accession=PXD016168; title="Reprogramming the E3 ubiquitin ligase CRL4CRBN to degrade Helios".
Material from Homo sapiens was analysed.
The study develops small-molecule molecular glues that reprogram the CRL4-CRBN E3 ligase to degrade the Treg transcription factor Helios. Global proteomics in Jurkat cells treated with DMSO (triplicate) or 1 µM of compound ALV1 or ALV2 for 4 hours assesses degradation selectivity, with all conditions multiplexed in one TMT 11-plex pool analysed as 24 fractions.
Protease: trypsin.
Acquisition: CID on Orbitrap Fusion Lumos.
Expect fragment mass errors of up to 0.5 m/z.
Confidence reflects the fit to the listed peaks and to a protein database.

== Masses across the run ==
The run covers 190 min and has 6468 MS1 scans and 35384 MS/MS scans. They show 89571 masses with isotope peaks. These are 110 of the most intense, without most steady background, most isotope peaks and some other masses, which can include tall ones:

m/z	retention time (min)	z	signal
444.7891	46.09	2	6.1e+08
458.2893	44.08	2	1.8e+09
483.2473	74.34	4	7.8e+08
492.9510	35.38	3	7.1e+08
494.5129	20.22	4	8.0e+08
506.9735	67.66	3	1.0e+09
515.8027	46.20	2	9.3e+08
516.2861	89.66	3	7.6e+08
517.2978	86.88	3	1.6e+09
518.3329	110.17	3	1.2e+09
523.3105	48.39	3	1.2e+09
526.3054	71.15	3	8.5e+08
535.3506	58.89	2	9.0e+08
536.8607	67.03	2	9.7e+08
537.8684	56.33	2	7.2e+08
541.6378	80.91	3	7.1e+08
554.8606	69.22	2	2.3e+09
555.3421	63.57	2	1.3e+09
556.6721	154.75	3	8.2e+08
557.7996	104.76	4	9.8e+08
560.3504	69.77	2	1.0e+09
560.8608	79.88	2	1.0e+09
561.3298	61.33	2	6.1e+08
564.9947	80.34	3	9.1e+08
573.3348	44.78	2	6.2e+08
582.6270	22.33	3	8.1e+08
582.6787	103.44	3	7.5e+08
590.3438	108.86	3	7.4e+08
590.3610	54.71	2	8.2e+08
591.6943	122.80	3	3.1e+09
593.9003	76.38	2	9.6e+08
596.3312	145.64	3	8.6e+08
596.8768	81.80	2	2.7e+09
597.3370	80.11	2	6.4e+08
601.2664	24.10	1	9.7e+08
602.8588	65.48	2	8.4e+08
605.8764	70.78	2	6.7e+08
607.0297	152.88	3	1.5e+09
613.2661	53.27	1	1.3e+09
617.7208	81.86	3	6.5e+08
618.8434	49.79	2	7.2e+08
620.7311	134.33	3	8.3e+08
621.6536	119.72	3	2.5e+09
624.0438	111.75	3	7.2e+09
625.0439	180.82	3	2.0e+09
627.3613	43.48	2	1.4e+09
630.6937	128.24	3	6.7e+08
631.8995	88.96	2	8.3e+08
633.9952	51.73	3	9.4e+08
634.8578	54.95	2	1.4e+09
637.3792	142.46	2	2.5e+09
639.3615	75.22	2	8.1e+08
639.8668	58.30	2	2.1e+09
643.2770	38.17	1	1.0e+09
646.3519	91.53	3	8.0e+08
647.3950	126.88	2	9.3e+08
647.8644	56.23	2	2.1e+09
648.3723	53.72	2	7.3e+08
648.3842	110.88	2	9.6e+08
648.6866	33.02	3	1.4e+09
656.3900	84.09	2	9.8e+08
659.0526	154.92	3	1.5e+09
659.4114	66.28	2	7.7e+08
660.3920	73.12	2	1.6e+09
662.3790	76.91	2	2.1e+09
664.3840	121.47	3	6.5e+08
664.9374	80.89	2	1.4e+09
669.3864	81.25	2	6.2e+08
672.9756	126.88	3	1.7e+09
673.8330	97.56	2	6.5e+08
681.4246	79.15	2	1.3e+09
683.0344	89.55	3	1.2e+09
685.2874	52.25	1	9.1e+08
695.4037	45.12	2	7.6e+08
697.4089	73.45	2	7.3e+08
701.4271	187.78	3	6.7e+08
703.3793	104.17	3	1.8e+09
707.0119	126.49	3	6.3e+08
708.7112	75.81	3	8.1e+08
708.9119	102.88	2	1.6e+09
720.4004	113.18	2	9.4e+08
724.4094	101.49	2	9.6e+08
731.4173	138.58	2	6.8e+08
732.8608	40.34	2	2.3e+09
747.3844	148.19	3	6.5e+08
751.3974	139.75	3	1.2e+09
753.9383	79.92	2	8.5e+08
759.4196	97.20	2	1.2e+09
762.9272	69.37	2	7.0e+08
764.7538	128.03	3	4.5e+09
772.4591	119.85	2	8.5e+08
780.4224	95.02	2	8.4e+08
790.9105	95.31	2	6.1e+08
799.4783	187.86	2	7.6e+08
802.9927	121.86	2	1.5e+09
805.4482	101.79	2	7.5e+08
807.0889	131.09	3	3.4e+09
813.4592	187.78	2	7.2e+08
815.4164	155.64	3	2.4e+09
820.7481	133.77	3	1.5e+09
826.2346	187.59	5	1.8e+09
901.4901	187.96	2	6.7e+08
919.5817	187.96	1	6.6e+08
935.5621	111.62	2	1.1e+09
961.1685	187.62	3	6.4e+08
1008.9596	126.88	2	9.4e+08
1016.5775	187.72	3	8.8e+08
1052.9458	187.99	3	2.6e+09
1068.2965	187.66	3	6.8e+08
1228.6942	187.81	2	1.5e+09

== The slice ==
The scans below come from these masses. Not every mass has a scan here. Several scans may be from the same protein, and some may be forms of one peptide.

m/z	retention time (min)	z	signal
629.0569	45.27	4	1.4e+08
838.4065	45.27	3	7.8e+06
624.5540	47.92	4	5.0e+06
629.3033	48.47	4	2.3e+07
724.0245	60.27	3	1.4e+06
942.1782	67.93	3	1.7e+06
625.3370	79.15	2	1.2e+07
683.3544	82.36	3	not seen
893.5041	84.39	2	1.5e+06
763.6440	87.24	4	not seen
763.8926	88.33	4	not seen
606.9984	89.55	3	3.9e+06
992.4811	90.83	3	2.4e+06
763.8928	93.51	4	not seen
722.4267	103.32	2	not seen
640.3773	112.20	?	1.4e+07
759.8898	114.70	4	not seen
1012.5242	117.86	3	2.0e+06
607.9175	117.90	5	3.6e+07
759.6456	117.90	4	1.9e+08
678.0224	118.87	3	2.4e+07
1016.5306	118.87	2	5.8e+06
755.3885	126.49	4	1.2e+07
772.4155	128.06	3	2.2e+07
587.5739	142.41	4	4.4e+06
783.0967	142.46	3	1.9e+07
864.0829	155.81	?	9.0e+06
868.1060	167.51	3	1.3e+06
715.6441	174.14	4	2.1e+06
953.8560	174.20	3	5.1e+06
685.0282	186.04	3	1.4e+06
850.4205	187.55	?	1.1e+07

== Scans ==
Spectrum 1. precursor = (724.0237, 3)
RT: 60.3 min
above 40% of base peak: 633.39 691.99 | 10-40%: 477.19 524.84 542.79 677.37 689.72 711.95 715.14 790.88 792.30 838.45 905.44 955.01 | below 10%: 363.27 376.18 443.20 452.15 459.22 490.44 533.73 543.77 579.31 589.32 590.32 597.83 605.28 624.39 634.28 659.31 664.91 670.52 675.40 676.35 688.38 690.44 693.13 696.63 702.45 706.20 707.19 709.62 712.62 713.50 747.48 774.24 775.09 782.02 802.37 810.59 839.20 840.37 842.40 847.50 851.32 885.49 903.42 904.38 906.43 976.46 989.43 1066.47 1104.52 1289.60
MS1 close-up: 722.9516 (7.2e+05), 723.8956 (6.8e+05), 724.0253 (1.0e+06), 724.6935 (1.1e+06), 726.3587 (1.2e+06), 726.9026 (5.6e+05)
ID: (tmt)-NSENQTYQALDSLNTSR - firm
Source protein: DNA repair and recombination protein RAD54-like (RAD54L, Q92698)
Peak identities:
ion	m/z
y3	363.27
y4-H2O	459.22
y4	477.19
y5	590.32
b8(2+)	597.83
b9(2+)	633.39
y6-H2O	659.31
y6	677.37
b10(2+)	689.72
b11(2+)	747.48
b12(2+)	790.88
y7	792.30
b5	802.37
b13-H2O(2+)	838.45
b13(2+)	847.50
b6-H2O	885.49
b6	903.42
y8	905.44
y8 13C	906.43
b15(2+)	955.01
y9	976.46
b7	1066.47
y10	1104.52

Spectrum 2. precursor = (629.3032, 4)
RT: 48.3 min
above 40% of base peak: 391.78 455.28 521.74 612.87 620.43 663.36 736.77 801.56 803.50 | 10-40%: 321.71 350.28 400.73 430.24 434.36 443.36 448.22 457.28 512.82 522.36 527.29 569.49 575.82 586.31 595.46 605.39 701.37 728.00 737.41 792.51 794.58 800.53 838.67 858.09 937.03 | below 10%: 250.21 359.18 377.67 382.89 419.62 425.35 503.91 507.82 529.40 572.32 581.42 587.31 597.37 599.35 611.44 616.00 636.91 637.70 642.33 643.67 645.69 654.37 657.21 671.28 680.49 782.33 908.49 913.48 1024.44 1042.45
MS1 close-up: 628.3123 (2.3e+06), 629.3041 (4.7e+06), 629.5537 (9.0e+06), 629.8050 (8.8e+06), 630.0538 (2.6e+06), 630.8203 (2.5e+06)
ID: (tmt)-C(cam)HDGTIEFTSIDAHN(deam)GVAPSR - firm
Source protein: Serine/threonine-protein kinase VRK1 (VRK1, Q99986)
Peak identities:
ion	m/z
b3(2+)	321.71
b4(2+)	350.28
y3	359.18
b5(2+)	400.73
y8(2+)	419.62
y4	430.24
y9(2+)	455.28
b6(2+)	457.28
y10-H2O(2+)	503.91
y10(2+)	512.82
b7(2+)	521.74
b2	527.29
y5	529.40
y11(2+)	569.49
y6	586.31
y6 13C	587.31
b8(2+)	595.46
b14(3+)	605.39
y12(2+)	612.87
b3	642.33
y13-H2O(2+)	654.37
y13(2+)	663.36
a4	671.28
b10-H2O(2+)	680.49
y7	701.37
y14-H2O(2+)	728.00
y14(2+)	736.77
b5-H2O	782.33
y15-H2O(2+)	792.51
b12-H2O(2+)	794.58
b5	800.53
y15(2+)	801.56
b12(2+)	803.50
b13(2+) or y8	838.67
y16(2+)	858.09
y17(2+)	908.49
b6	913.48
y18(2+)	937.03
b7	1042.45

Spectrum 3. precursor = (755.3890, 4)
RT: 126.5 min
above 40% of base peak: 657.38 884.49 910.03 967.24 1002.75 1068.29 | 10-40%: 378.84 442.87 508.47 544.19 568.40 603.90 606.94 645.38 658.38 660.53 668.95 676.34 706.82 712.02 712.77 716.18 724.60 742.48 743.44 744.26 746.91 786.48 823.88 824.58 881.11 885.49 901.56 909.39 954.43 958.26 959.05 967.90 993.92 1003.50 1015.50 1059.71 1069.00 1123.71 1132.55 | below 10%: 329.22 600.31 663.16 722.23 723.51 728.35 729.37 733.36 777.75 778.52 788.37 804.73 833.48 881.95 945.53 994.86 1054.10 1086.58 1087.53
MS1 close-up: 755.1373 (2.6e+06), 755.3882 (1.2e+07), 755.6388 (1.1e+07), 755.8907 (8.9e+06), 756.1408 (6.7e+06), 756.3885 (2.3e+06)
ID: (tmt)-ENALVQMADGNQAQLAMSHLN(-nh3)GHK(tmt) - tentative
Source protein: Polypyrimidine tract-binding protein 1 (PTBP1, P26599), if the peptide is right
Peak identities:
ion	m/z
b5(2+)	378.84
b7(2+)	508.47
b3	544.19
y8(2+)	568.40
y9(2+)	603.90
y15(3+)	606.94
b4	657.38
b4 13C	658.38
y10(2+)	660.53
y17(3+)	668.95
y11(2+)	724.60
a5	728.35
b13(2+)	786.48
y20(3+)	788.37
y13(2+)	823.88
y14(2+)	881.11
b6	884.49
b6 13C	885.49
y15(2+)	909.39
y16(2+)	967.24
y17(2+)	1002.75
b7	1015.50
y18(2+)	1068.29
b8	1086.58
b8 13C	1087.53

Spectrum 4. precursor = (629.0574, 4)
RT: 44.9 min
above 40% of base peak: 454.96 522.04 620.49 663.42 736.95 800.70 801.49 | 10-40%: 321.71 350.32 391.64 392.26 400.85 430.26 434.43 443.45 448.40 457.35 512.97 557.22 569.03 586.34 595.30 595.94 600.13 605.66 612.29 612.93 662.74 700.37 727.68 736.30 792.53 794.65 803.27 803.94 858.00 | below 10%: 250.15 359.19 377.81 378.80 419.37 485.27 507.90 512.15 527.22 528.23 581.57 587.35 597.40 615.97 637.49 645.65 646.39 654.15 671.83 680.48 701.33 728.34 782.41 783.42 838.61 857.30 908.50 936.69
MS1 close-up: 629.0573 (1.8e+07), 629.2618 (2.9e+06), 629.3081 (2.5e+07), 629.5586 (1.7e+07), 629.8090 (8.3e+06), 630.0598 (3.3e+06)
Compared with scan 2, this peptide measures about 0.98 Da lighter. The peaks in common include that scan's y3, y4, y6, y8(2+), y9(2+), y11(2+), y14(2+) and y18(2+).
ID: (tmt)-C(cam)HDGTIEFTSIDAHNGVAPSR - firm
Source protein: Serine/threonine-protein kinase VRK1 (VRK1, Q99986)
Peak identities:
ion	m/z
b3(2+)	321.71
b4(2+)	350.32
y3	359.19
b5(2+)	400.85
y8(2+)	419.37
y4	430.26
y9(2+)	454.96
b6(2+)	457.35
b7(2+)	522.04
b2	527.22
y11(2+)	569.03
y6	586.34
y6 13C	587.35
b8(2+)	595.30
b14(3+) or y17(3+)	605.66
y12(2+)	612.29
y13(2+) or b16(3+)	662.74
b10-H2O(2+)	680.48
y7	700.37
y7 13C	701.33
y14(2+)	736.30
b5-H2O	782.41
y15(2+)	800.70
b12(2+)	803.27
y16(2+)	857.30
y9	908.50
y18(2+)	936.69

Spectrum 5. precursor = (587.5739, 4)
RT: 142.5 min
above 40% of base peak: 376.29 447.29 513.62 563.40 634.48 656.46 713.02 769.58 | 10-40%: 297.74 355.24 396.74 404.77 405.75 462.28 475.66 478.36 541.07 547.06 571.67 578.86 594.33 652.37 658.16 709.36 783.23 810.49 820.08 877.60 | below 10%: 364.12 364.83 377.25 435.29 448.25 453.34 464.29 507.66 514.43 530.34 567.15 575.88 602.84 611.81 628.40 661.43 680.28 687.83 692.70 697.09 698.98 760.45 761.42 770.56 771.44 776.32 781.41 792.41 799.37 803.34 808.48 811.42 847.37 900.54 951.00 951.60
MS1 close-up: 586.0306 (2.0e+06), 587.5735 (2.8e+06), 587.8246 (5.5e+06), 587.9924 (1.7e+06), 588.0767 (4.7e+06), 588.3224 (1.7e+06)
ID: (tmt)-HLAEQFAVGEIITDM(ox)AK(tmt) - firm
Source protein: Serine/threonine-protein kinase VRK1 (VRK1, Q99986)
Peak identities:
ion	m/z
y3(2+)	297.74
y4(2+)	355.24
y1	376.29
y1 13C	377.25
b5(2+)	404.77
y5(2+)	405.75
y2	447.29
y2 13C	448.25
b2-H2O or y6(2+)	462.28
b6(2+)	478.36
b8(2+)	563.40
y3	594.33
y9(2+)	611.81
a4 or y10-H2O(2+)	652.37
b10(2+)	656.46
y10(2+)	661.43
y11(2+)	697.09
y4	709.36
b11(2+)	713.02
b12(2+)	769.58
y5-H2O	792.41
b5	808.48
y5	810.49
y5 13C	811.42
b13(2+)	820.08
b14(2+)	877.60
b15(2+)	951.00

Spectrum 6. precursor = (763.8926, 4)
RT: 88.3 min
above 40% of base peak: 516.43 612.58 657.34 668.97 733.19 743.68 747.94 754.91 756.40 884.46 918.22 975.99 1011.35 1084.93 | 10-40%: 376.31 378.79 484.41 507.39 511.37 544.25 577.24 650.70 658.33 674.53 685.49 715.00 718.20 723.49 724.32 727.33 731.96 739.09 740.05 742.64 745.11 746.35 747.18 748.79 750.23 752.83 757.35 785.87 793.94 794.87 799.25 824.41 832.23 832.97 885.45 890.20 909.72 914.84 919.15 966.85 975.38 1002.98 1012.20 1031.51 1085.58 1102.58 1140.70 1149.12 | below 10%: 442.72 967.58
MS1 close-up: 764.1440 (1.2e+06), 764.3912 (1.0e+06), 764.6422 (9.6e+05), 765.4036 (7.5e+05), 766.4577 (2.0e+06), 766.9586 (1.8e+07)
ID: (tmt)-ENALVQM(ox)ADGNQAQLAMSHLN(deam)GHK(tmt) - fair or (tmt)-ENALVQM(ox)ADGNQAQLAMSHLNGHK(tmt) via the M+1 peak - speculative
Source protein: Polypyrimidine tract-binding protein 1 (PTBP1, P26599), if the peptide is right
Peak identities under the best match:
ion	m/z
y1	376.31
a3 or b7(2+)	516.43
b3	544.25
b4	657.34
b4 13C	658.33
y4	685.49
b5	756.40
b5 13C	757.35
y13(2+)	832.97
b6	884.46
b6 13C	885.45
y14(2+)	890.20
b15(2+)	914.84
y15(2+)	918.22
y16(2+)	975.99
y17(2+)	1011.35
b7	1031.51
y18(2+)	1084.93
b8	1102.58
y19(2+)	1149.12

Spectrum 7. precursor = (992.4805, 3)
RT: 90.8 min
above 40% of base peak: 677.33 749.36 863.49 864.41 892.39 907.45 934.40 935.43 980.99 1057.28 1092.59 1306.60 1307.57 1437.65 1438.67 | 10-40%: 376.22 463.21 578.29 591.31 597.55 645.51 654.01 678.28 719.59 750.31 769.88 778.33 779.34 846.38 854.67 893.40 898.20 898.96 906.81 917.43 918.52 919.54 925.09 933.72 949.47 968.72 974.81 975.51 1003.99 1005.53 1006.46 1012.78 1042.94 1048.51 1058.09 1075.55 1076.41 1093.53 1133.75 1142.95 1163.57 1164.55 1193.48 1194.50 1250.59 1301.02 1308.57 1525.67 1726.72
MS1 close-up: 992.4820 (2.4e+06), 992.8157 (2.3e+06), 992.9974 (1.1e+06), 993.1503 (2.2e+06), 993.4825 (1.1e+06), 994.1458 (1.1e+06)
ID: (tmt)-STC(cam)VTNGPFIMSSNSASAANGNDSK(tmt) - firm
Source protein: Polypyrimidine tract-binding protein 1 (PTBP1, P26599)
Peak identities:
ion	m/z
y1	376.22
y2	463.21
y3 or b3	578.29
b10(2+)	654.01
b4	677.33
b4 13C	678.28
y5	749.36
y5 13C	750.31
y14(2+)	769.88
b5	778.33
b5 13C	779.34
y6-NH3	846.38
y6 or b14(2+)	863.49
b6	892.39
b6 13C	893.40
b15(2+)	906.81
y7-NH3	917.43
y7	934.40
y7 13C	935.43
b7	949.47
y8	1005.53
y8 13C	1006.46
y19(2+)	1042.94
b19(2+)	1057.28
y9-NH3	1075.55
y9	1092.59
y9 13C	1093.53
b21(2+)	1142.95
y10	1163.57
b9	1193.48
y11	1250.59
b24(2+)	1301.02
b10	1306.60
b10 13C	1307.57
b11	1437.65
b11 13C	1438.67

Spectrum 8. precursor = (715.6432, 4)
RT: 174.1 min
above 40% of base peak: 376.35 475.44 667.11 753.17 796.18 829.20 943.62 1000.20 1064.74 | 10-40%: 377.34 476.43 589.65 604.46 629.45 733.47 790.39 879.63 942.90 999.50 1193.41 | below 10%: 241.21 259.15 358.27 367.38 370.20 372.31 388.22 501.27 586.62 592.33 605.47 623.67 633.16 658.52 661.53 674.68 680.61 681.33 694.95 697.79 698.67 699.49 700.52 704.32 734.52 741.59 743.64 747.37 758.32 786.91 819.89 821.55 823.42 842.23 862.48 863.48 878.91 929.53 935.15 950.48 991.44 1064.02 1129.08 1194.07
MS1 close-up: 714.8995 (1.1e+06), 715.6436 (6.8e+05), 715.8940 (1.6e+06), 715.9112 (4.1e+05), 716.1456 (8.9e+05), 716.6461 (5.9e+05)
ID: (tmt)-LTTLYENLSIHNQQLEEEVK(tmt) - firm
Source protein: Serine/threonine-protein kinase MRCK alpha (CDC42BPA, Q5VT25)
Peak identities:
ion	m/z
y4(2+)	367.38
y1	376.35
y1 13C	377.34
y2	475.44
y2 13C	476.43
b8(2+)	589.65
y3	604.46
y3 13C	605.47
b4	658.52
y4	733.47
y4 13C	734.52
b5	821.55
y12(2+)	842.23
y5	862.48
y5 13C	863.48
b14(2+)	942.90
b15(2+)	999.50
b16(2+)	1064.02
b17(2+)	1129.08
b18(2+)	1193.41

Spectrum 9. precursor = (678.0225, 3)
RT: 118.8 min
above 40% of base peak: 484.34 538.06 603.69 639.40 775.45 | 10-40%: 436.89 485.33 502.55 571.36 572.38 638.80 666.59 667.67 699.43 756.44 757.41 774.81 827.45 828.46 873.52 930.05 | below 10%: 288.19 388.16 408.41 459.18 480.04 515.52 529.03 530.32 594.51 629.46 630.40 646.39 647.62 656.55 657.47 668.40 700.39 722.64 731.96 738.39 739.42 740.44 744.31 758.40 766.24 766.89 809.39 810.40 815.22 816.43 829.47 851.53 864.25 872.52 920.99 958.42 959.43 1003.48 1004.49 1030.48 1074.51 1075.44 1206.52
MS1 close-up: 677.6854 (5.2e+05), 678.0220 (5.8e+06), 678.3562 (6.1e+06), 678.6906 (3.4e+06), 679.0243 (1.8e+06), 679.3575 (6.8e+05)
ID: (tmt)-SAAAVDAGMAMAGQSPVLR - firm
Source protein: Polypyrimidine tract-binding protein 1 (PTBP1, P26599)
Peak identities:
ion	m/z
y2	288.19
b2	388.16
b8(2+)	436.89
y4	484.34
y4 13C	485.33
b9(2+)	502.55
y10(2+)	515.52
b4	530.32
b10(2+)	538.06
y5	571.36
y5 13C	572.38
b11(2+)	603.69
b5	629.46
b12(2+)	638.80
b13(2+)	667.67
y6	699.43
y7-H2O	738.39
y7-NH3	739.42
y7-NH3 13C	740.44
b6	744.31
y7	756.44
b15(2+)	774.81
y8-H2O	809.39
y8	827.45
b8	872.52
y9	958.42
b9	1003.48
b10	1074.51

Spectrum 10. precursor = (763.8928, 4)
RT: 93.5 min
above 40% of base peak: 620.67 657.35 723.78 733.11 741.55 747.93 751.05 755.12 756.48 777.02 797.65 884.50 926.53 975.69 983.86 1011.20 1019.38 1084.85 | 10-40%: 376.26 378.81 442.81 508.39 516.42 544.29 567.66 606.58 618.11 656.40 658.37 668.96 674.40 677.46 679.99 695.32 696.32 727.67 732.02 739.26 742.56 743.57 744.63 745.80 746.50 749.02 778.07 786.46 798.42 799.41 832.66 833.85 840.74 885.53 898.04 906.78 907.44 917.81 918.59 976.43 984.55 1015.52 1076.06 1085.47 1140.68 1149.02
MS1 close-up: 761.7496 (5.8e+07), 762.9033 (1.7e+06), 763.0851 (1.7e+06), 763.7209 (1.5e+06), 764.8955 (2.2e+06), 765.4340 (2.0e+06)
ID: (tmt)-ENALVQMADGNQAQLAM(ox)SHLN(deam)GHK(tmt) - good
Source protein: Polypyrimidine tract-binding protein 1 (PTBP1, P26599)
Peak identities:
ion	m/z
y1	376.26
a3	516.42
b3	544.29
y15(3+)	618.11
b4	657.35
b4 13C	658.37
y18(3+)	723.78
b12(2+)	751.05
b5	756.48
y12(2+)	777.02
b13(2+)	786.46
b6	884.50
b6 13C	885.53
y14(2+)	898.04
b15(2+)	907.44
y15(2+)	926.53
y16(2+)	983.86
b7	1015.52
y17(2+)	1019.38
y18(2+)	1084.85
y19(2+)	1149.02

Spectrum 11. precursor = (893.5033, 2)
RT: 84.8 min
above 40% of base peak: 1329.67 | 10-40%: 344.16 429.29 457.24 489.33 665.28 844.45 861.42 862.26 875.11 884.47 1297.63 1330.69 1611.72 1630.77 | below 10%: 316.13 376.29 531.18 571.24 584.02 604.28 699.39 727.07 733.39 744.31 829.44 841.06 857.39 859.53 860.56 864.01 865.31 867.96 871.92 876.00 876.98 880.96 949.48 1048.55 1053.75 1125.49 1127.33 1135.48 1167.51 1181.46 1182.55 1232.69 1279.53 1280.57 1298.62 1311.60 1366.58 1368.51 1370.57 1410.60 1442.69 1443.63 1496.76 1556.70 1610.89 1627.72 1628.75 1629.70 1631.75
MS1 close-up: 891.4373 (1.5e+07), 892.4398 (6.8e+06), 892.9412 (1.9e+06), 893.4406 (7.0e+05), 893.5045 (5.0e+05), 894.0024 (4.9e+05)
ID: (tmt)-NIPPSVSEEDLK(tmt) - firm
Source protein: Polypyrimidine tract-binding protein 1 (PTBP1, P26599)
Peak identities:
ion	m/z
a1	316.13
b1	344.16
y1	376.29
a2	429.29
b2	457.24
y2	489.33
y3	604.28
y10(2+)	665.28
y4	733.39
y5-H2O	844.45
precursor-H2O(2+)	884.47
y6	949.48
y7	1048.55
y8	1135.48
b9	1182.55
y9	1232.69
b10-H2O	1279.53
b10	1297.63
b10 13C	1298.62
y10-H2O	1311.60
y10	1329.67
y10 13C	1330.69
b11	1410.60
y11	1442.69
y11 13C	1443.63

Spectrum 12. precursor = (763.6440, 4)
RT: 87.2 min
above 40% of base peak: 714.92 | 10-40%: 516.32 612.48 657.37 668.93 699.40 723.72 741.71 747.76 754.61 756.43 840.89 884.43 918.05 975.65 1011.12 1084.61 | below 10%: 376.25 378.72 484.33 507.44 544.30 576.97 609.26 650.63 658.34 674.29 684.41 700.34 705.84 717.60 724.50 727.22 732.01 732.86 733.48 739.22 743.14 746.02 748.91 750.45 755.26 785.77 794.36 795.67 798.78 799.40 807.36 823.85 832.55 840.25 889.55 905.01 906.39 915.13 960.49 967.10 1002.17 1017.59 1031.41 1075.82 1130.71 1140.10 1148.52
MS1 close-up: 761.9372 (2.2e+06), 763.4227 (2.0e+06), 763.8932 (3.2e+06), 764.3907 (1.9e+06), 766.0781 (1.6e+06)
Against scan 10, the neutral mass is about 1.00 Da lighter. Recurring here: scan 10's b3, b4, b5, b6, y1 and y18(3+).
ID: (tmt)-ENALVQM(ox)ADGNQAQLAMSHLNGHK(tmt) - firm
Source protein: Polypyrimidine tract-binding protein 1 (PTBP1, P26599)
Peak identities:
ion	m/z
y1	376.25
a3	516.32
b3	544.30
y9(2+) or y15(3+)	612.48
b4	657.37
b4 13C	658.34
y4	684.41
y18(3+)	723.72
y11(2+)	732.86
b5	756.43
b13(2+)	794.36
y13(2+)	832.55
b6	884.43
y14(2+)	889.55
y15(2+)	918.05
y16(2+)	975.65
y17(2+)	1011.12
y18(2+) or b8-H2O	1084.61
y19(2+)	1148.52

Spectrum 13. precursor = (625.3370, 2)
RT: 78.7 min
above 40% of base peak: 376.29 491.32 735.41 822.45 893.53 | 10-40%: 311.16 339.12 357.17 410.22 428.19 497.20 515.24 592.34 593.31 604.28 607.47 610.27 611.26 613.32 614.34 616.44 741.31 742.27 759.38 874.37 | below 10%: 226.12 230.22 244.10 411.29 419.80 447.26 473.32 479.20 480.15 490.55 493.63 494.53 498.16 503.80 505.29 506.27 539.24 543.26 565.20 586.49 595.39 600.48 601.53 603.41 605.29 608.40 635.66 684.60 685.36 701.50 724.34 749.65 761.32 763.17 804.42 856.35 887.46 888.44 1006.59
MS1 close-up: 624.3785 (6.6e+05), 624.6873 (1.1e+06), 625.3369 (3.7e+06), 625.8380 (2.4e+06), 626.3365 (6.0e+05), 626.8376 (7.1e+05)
ID: ENIASLMDK(tmt) - firm
Source protein: Serine/threonine-protein kinase VRK1 (VRK1, Q99986)
Peak identities:
ion	m/z
b2-H2O	226.12
b2	244.10
b3-H2O	339.12
b3	357.17
y1	376.29
b4-H2O	410.22
b4	428.19
y6(2+)	447.26
y2-H2O	473.32
y2	491.32
b5-H2O	497.20
y7(2+)	503.80
b5	515.24
y3-H2O	604.28
b6-H2O	610.27
precursor-H2O(2+)	616.44
y4	735.41
b7-H2O	741.31
b7-NH3	742.27
b7	759.38
y5-H2O	804.42
y5	822.45
b8-H2O	856.35
b8	874.37
y6	893.53
y7	1006.59

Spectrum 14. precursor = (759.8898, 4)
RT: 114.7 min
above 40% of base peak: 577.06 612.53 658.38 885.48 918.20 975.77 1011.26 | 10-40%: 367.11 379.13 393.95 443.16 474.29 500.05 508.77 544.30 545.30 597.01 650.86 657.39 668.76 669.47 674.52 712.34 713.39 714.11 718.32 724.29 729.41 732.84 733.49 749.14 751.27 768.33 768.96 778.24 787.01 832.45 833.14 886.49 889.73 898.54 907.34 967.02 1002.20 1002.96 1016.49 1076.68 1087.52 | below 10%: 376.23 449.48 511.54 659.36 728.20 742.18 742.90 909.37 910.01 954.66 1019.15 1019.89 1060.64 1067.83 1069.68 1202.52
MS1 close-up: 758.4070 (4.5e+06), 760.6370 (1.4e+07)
Compared with scan 10, the neutral mass is about 16.01 Da lighter. Recurring here: that scan's b12(2+) and y1. Moved by the same mass, divided by the ion's charge: scan 10's y14(2+) to 889.73, y15(2+) to 918.20, y16(2+) to 975.77, y17(2+) to 1011.26, y18(2+) to 1076.68.
ID: (tmt)-EN(deam)ALVQMADGNQAQLAMSHLNGHK(tmt) - good
Source protein: Polypyrimidine tract-binding protein 1 (PTBP1, P26599)
Peak identities:
ion	m/z
y1	376.23
b2	474.29
y7(2+)	511.54
y8(2+)	577.06
y15(3+) or y9(2+)	612.53
b4	658.38
b4 13C	659.36
y18(3+)	718.32
b12(2+)	751.27
y12(2+)	768.33
b13(2+)	787.01
y13(2+)	832.45
b6	885.48
b6 13C	886.49
y14(2+)	889.73
y15(2+)	918.20
y16(2+)	975.77
y17(2+)	1011.26
b7	1016.49
y18(2+)	1076.68
b8	1087.52
b9	1202.52

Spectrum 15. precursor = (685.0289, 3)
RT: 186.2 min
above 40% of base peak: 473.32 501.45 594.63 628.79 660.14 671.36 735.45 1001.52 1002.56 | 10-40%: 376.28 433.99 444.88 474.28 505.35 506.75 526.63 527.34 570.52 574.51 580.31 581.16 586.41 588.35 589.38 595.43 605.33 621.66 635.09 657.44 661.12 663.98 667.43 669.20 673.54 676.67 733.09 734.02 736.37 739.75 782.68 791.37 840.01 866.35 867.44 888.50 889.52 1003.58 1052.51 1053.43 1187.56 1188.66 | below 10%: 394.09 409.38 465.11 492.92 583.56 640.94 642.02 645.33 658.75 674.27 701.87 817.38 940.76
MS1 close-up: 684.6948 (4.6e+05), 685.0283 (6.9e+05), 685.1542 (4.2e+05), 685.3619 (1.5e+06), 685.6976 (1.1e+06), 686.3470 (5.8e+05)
ID: (tmt)-MNTLQAIWMM(ox)DPK(tmt) - firm
Source protein: Heat shock protein 75 kDa, mitochondrial (TRAP1, Q12931)
Peak identities:
ion	m/z
y1	376.28
b6(2+)	444.88
y2	473.32
y2 13C	474.28
b7(2+)	501.45
y7(2+)	583.56
y3	588.35
b8(2+)	594.63
b9(2+)	660.14
b4-H2O	671.36
y4	735.45
b11(2+)	791.37
b5	817.38
y5	866.35
y5 13C	867.44
b6	888.50
b7	1001.52
y6	1052.51
b8	1187.56

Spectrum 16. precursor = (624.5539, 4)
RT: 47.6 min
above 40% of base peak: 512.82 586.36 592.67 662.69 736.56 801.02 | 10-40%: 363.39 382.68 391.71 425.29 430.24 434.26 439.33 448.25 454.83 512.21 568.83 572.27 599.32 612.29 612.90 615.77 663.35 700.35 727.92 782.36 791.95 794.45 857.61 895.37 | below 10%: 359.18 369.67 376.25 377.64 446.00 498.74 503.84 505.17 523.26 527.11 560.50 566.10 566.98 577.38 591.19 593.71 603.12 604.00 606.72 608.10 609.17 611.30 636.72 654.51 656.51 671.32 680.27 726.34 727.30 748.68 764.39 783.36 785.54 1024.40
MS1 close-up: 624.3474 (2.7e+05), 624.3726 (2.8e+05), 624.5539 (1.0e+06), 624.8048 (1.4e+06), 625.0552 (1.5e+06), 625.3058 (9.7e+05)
Against scan 4, the neutral mass is about 18.01 Da lighter. The peaks in common include that scan's y6, y7, y9(2+), y11(2+), y12(2+), y14(2+), y15(2+) and y16(2+). Moved by the same mass, divided by the ion's charge: that scan's b5(2+) to 391.71, b6(2+) to 448.25, b12(2+) to 794.45.
ID: (tmt)-C(cam)HD(-h2o)GTIEFTSIDAHNGVAPSR - tentative or (tmt)-C(cam)HDGT(-h2o)IEFTSIDAHNGVAPSR - speculative
Source protein: Serine/threonine-protein kinase VRK1 (VRK1, Q99986)
Peak identities under the best match:
ion	m/z
y3	359.18
b5(2+)	391.71
y4	430.24
b6(2+)	448.25
y9(2+)	454.83
y10(2+) or y5-NH3	512.21
y11(2+)	568.83
y16(3+)	572.27
y6	586.36
y12(2+)	612.29
y13(2+)	662.69
b10-H2O(2+)	671.32
b10(2+)	680.27
y7	700.35
y14(2+)	736.56
b5-H2O	764.39
b5	782.36
b5 13C	783.36
y15-H2O(2+)	791.95
b12(2+)	794.45
y15(2+)	801.02
y16(2+)	857.61
b6	895.37
b7	1024.40

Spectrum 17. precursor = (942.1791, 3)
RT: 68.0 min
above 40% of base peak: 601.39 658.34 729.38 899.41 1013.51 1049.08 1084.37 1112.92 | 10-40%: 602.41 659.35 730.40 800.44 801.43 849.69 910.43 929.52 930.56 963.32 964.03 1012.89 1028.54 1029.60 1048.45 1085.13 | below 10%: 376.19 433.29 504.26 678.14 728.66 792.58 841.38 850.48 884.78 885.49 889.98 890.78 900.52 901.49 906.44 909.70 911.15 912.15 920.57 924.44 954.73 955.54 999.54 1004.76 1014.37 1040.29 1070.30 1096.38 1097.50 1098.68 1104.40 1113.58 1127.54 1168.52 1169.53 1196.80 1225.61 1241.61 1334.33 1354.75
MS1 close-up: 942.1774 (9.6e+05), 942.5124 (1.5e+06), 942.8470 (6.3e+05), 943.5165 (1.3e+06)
ID: (tmt)-RVEN(deam)SIPAAGETQNVEVAAGPAGK(tmt) - tentative or (tmt)-R(cit)VENSIPAAGETQNVEVAAGPAGK(tmt) - speculative
Source protein: Spliceosome associated factor 3, U4/U6 recycling protein (SART3, Q15020), if the peptide is right
Peak identities under the best match:
ion	m/z
y1	376.19
y2	433.29
y3	504.26
y4	601.39
y4 13C	602.41
y5	658.34
y5 13C	659.35
y6 or b4	729.38
b13(2+)	792.58
y7	800.44
y7 13C	801.43
b14(2+)	849.69
b15-H2O(2+)	889.98
y8	899.41
y8 13C	900.52
b6	929.52
b6 13C	930.56
b16(2+)	963.32
b17(2+)	1013.51
y9	1028.54
y9 13C	1029.60
b18(2+) or y20(2+)	1048.45
b19(2+)	1084.37
b20(2+)	1112.92
y10	1127.54
b9	1168.52
b9 13C	1169.53
b22(2+)	1196.80
b10	1225.61
y11	1241.61
b11	1354.75

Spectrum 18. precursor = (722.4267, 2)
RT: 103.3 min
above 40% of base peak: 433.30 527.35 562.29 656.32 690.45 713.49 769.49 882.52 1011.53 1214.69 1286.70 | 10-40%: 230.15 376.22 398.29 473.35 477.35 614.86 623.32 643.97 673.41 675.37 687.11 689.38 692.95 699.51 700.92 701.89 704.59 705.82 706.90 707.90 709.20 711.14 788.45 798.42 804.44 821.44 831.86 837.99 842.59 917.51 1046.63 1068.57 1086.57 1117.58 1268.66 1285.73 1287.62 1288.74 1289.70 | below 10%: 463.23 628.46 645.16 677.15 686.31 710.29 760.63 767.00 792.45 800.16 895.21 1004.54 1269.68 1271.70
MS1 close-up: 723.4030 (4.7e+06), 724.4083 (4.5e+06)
ID: (tmt)-PAEELLEGK(tmt) - firm
Source protein: DNA repair and recombination protein RAD54-like (RAD54L, Q92698)
Peak identities:
ion	m/z
y1	376.22
b2	398.29
y2	433.30
b3	527.35
y3	562.29
a4	628.46
b4	656.32
y4	675.37
precursor-H2O(2+)	713.49
b5	769.49
y5	788.45
b6	882.52
y6	917.51
b7	1011.53
y7	1046.63
b8	1068.57
y8	1117.58

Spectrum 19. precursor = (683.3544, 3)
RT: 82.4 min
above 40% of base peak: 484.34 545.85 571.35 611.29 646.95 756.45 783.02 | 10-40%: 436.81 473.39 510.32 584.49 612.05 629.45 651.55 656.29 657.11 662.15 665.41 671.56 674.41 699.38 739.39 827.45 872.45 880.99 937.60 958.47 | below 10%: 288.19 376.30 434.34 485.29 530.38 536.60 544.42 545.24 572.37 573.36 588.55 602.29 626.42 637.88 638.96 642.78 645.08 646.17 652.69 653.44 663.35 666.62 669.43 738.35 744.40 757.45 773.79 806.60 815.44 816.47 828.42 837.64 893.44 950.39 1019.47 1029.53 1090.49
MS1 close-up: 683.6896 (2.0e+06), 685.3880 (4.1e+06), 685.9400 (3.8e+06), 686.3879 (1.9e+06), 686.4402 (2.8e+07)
Relative to scan 9, the neutral mass is about 16.00 Da heavier. Shared peaks include that scan's b8(2+), y2, y4, y5, y6, y7, y8 and y9. Shifted by that mass, divided by the ion's charge: that scan's b9 to 1019.47, b9(2+) to 510.32, b10 to 1090.49, b10(2+) to 545.85, b11(2+) to 611.29.
ID: (tmt)-SAAAVDAGM(ox)AMAGQSPVLR - firm
Source protein: Polypyrimidine tract-binding protein 1 (PTBP1, P26599)
Peak identities:
ion	m/z
y2	288.19
b8(2+)	436.81
y4	484.34
y4 13C	485.29
b9(2+)	510.32
b4	530.38
b10(2+)	545.85
y5	571.35
y5 13C	572.37
b11-H2O(2+)	602.29
b11(2+)	611.29
b5	629.45
b12-H2O(2+)	637.88
b12(2+)	646.95
y6	699.38
y7-H2O	738.35
b14(2+) or y7-NH3	739.39
b6	744.40
y7	756.45
y7 13C	757.45
b15(2+)	783.02
b7	815.44
y8	827.45
y8 13C	828.42
b8	872.45
b17(2+)	880.99
b18(2+)	937.60
y9	958.47
b9	1019.47
y10	1029.53
b10	1090.49

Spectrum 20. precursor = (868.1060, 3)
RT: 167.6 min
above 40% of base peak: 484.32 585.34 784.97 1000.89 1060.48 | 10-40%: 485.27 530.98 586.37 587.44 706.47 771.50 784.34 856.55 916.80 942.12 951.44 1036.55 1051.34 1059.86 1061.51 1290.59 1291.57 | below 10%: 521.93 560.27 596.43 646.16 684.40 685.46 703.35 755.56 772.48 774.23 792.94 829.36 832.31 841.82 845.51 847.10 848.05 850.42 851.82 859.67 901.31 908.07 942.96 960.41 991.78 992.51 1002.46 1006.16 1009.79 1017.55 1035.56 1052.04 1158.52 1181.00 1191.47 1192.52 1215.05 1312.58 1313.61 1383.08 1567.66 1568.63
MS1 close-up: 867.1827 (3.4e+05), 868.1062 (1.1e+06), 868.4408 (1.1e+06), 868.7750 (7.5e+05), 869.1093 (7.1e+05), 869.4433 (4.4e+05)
ID: (tmt)-NTEEAANTMVNYYTSVTPVLR - firm
Source protein: Polypyrimidine tract-binding protein 1 (PTBP1, P26599)
Peak identities:
ion	m/z
y4	484.32
y4 13C	485.27
b8(2+)	530.98
y5	585.34
y5 13C	586.37
b10(2+)	646.16
y6	684.40
y6 13C	685.46
b4	703.35
y12(2+)	706.47
y7	771.50
b5	774.23
b12(2+)	784.34
b6	845.51
b14(2+)	916.80
b16(2+)	1009.79
y9-H2O	1017.55
y9	1035.56
b17(2+)	1059.86
b8	1060.48
b8 13C	1061.51
b9	1191.47
b9 13C	1192.52
b10	1290.59
b10 13C	1291.57
y11	1312.58
b12	1567.66
b12 13C	1568.63

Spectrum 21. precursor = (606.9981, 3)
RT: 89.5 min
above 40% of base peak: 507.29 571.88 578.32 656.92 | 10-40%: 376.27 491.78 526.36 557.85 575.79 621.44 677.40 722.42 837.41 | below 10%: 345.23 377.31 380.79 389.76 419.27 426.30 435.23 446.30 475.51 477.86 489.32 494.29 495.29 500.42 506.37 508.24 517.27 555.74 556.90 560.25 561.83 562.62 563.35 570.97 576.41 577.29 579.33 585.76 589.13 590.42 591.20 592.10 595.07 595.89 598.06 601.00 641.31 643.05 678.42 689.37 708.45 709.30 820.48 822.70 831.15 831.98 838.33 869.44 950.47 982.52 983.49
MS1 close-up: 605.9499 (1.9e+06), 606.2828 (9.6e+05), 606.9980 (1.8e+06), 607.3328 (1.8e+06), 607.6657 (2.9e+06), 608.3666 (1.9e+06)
ID: (tmt)-HGALTC(cam)LC(cam)VAMK(tmt) - firm
Source protein: Serine/threonine-protein kinase MRCK alpha (CDC42BPA, Q5VT25)
Peak identities:
ion	m/z
y1	376.27
y1 13C	377.31
b6(2+)	435.23
y2-H2O	489.32
b7(2+)	491.78
b3	495.29
y2	507.29
y2 13C	508.24
y7(2+)	555.74
b8(2+)	571.88
y3	578.32
y3 13C	579.33
b9(2+)	621.44
b10(2+)	656.92
y4	677.40
y4 13C	678.42
b5	709.30
b11(2+)	722.42
y5	837.41
y5 13C	838.33
b6	869.44
y6	950.47
b7	982.52
b7 13C	983.49

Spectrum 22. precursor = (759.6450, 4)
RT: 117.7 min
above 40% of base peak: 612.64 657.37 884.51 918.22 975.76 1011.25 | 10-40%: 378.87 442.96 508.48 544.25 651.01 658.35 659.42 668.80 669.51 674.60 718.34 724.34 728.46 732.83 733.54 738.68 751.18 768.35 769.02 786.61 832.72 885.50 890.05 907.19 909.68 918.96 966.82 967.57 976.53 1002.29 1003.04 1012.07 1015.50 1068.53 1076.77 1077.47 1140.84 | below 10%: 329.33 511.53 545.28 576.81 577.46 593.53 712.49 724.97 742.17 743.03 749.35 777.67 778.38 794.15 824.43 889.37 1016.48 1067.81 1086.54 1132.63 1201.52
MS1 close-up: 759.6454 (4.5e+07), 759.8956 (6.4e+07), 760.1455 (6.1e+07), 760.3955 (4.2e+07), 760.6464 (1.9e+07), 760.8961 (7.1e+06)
Against scan 14, the neutral mass is about 0.98 Da lighter. Recurring here: that scan's y12(2+), y13(2+), y14(2+), y15(2+), y16(2+), y17(2+), y18(2+) and y18(3+).
ID: (tmt)-ENALVQMADGNQAQLAMSHLNGHK(tmt) - firm
Source protein: Polypyrimidine tract-binding protein 1 (PTBP1, P26599)
Peak identities:
ion	m/z
b4(2+)	329.33
b5(2+)	378.87
y7(2+)	511.53
b3	544.25
b3 13C	545.28
y8(2+)	576.81
y14(3+)	593.53
y15(3+) or y9(2+)	612.64
y16(3+)	651.01
b4	657.37
b4 13C	658.35
y17(3+)	674.60
y18(3+)	718.34
a5	728.46
b12(2+)	751.18
y12(2+)	768.35
b13-H2O(2+)	777.67
b13(2+)	786.61
y13(2+)	832.72
b6	884.51
b6 13C	885.50
y14(2+)	889.37
b15(2+)	907.19
y15(2+)	918.22
y16(2+)	975.76
y17(2+)	1011.25
b7	1015.50
b7 13C	1016.48
b8-H2O	1068.53
y18(2+)	1076.77
b8	1086.54
y19(2+)	1140.84
b9	1201.52

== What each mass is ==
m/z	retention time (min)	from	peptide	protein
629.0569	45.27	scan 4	(tmt)-C(cam)HDGTIEFTSIDAHNGVAPSR	VRK1
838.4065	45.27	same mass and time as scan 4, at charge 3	(tmt)-C(cam)HDGTIEFTSIDAHNGVAPSR	VRK1
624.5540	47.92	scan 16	(tmt)-C(cam)HD(-h2o)GTIEFTSIDAHNGVAPSR (site uncertain)	VRK1
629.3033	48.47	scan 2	(tmt)-C(cam)HDGTIEFTSIDAHN(deam)GVAPSR	VRK1
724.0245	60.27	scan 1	(tmt)-NSENQTYQALDSLNTSR	RAD54L
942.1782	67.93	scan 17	(tmt)-RVEN(deam)SIPAAGETQNVEVAAGPAGK(tmt) (uncertain)	SART3, if the peptide is right
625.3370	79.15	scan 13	ENIASLMDK(tmt)	VRK1
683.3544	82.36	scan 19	(tmt)-SAAAVDAGM(ox)AMAGQSPVLR	PTBP1
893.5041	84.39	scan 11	(tmt)-NIPPSVSEEDLK(tmt)	PTBP1
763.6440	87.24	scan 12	(tmt)-ENALVQM(ox)ADGNQAQLAMSHLNGHK(tmt)	PTBP1
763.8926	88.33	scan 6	(tmt)-ENALVQM(ox)ADGNQAQLAMSHLN(deam)GHK(tmt) (uncertain)	PTBP1, if the peptide is right
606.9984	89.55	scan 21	(tmt)-HGALTC(cam)LC(cam)VAMK(tmt)	CDC42BPA
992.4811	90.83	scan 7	(tmt)-STC(cam)VTNGPFIMSSNSASAANGNDSK(tmt)	PTBP1
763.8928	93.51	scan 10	(tmt)-ENALVQMADGNQAQLAM(ox)SHLN(deam)GHK(tmt)	PTBP1
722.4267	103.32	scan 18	(tmt)-PAEELLEGK(tmt)	RAD54L
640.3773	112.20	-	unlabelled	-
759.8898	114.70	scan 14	(tmt)-EN(deam)ALVQMADGNQAQLAMSHLNGHK(tmt)	PTBP1
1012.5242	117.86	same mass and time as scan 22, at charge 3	(tmt)-ENALVQMADGNQAQLAMSHLNGHK(tmt)	PTBP1
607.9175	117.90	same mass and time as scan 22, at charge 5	(tmt)-ENALVQMADGNQAQLAMSHLNGHK(tmt)	PTBP1
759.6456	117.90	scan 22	(tmt)-ENALVQMADGNQAQLAMSHLNGHK(tmt)	PTBP1
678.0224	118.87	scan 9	(tmt)-SAAAVDAGMAMAGQSPVLR	PTBP1
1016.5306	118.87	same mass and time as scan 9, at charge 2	(tmt)-SAAAVDAGMAMAGQSPVLR	PTBP1
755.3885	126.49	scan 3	(tmt)-ENALVQMADGNQAQLAMSHLN(-nh3)GHK(tmt) (uncertain)	PTBP1, if the peptide is right
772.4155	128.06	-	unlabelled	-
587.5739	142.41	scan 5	(tmt)-HLAEQFAVGEIITDM(ox)AK(tmt)	VRK1
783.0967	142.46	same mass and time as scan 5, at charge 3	(tmt)-HLAEQFAVGEIITDM(ox)AK(tmt)	VRK1
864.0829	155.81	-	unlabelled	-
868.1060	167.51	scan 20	(tmt)-NTEEAANTMVNYYTSVTPVLR	PTBP1
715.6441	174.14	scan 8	(tmt)-LTTLYENLSIHNQQLEEEVK(tmt)	CDC42BPA
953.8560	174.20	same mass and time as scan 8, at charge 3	(tmt)-LTTLYENLSIHNQQLEEEVK(tmt)	CDC42BPA
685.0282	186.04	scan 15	(tmt)-MNTLQAIWMM(ox)DPK(tmt)	TRAP1
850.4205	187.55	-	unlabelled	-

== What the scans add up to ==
- Scans 1 and 18: 2 peptides of DNA repair and recombination protein RAD54-like (RAD54L, Q92698). These scans cover residues 303-319 and 433-441 of its 747 residues.
- Scans 2, 4, 5, 13 and 16: 3 peptides of Serine/threonine-protein kinase VRK1 (VRK1, Q99986). These scans cover residues 18-34, 220-240 and 280-288 of its 396 residues.
- Scans 7, 9, 10, 11, 12, 14, 19, 20 and 22: 5 peptides of Polypyrimidine tract-binding protein 1 (PTBP1, P26599). These scans cover residues 21-45, 102-122, 167-185, 401-424 and 486-497 of its 557 residues. Scans 3 and 6 may belong here too.
- Scans 8 and 21: 2 peptides of Serine/threonine-protein kinase MRCK alpha (CDC42BPA, Q5VT25). These scans cover residues 786-805 and 1324-1335 of its 1732 residues.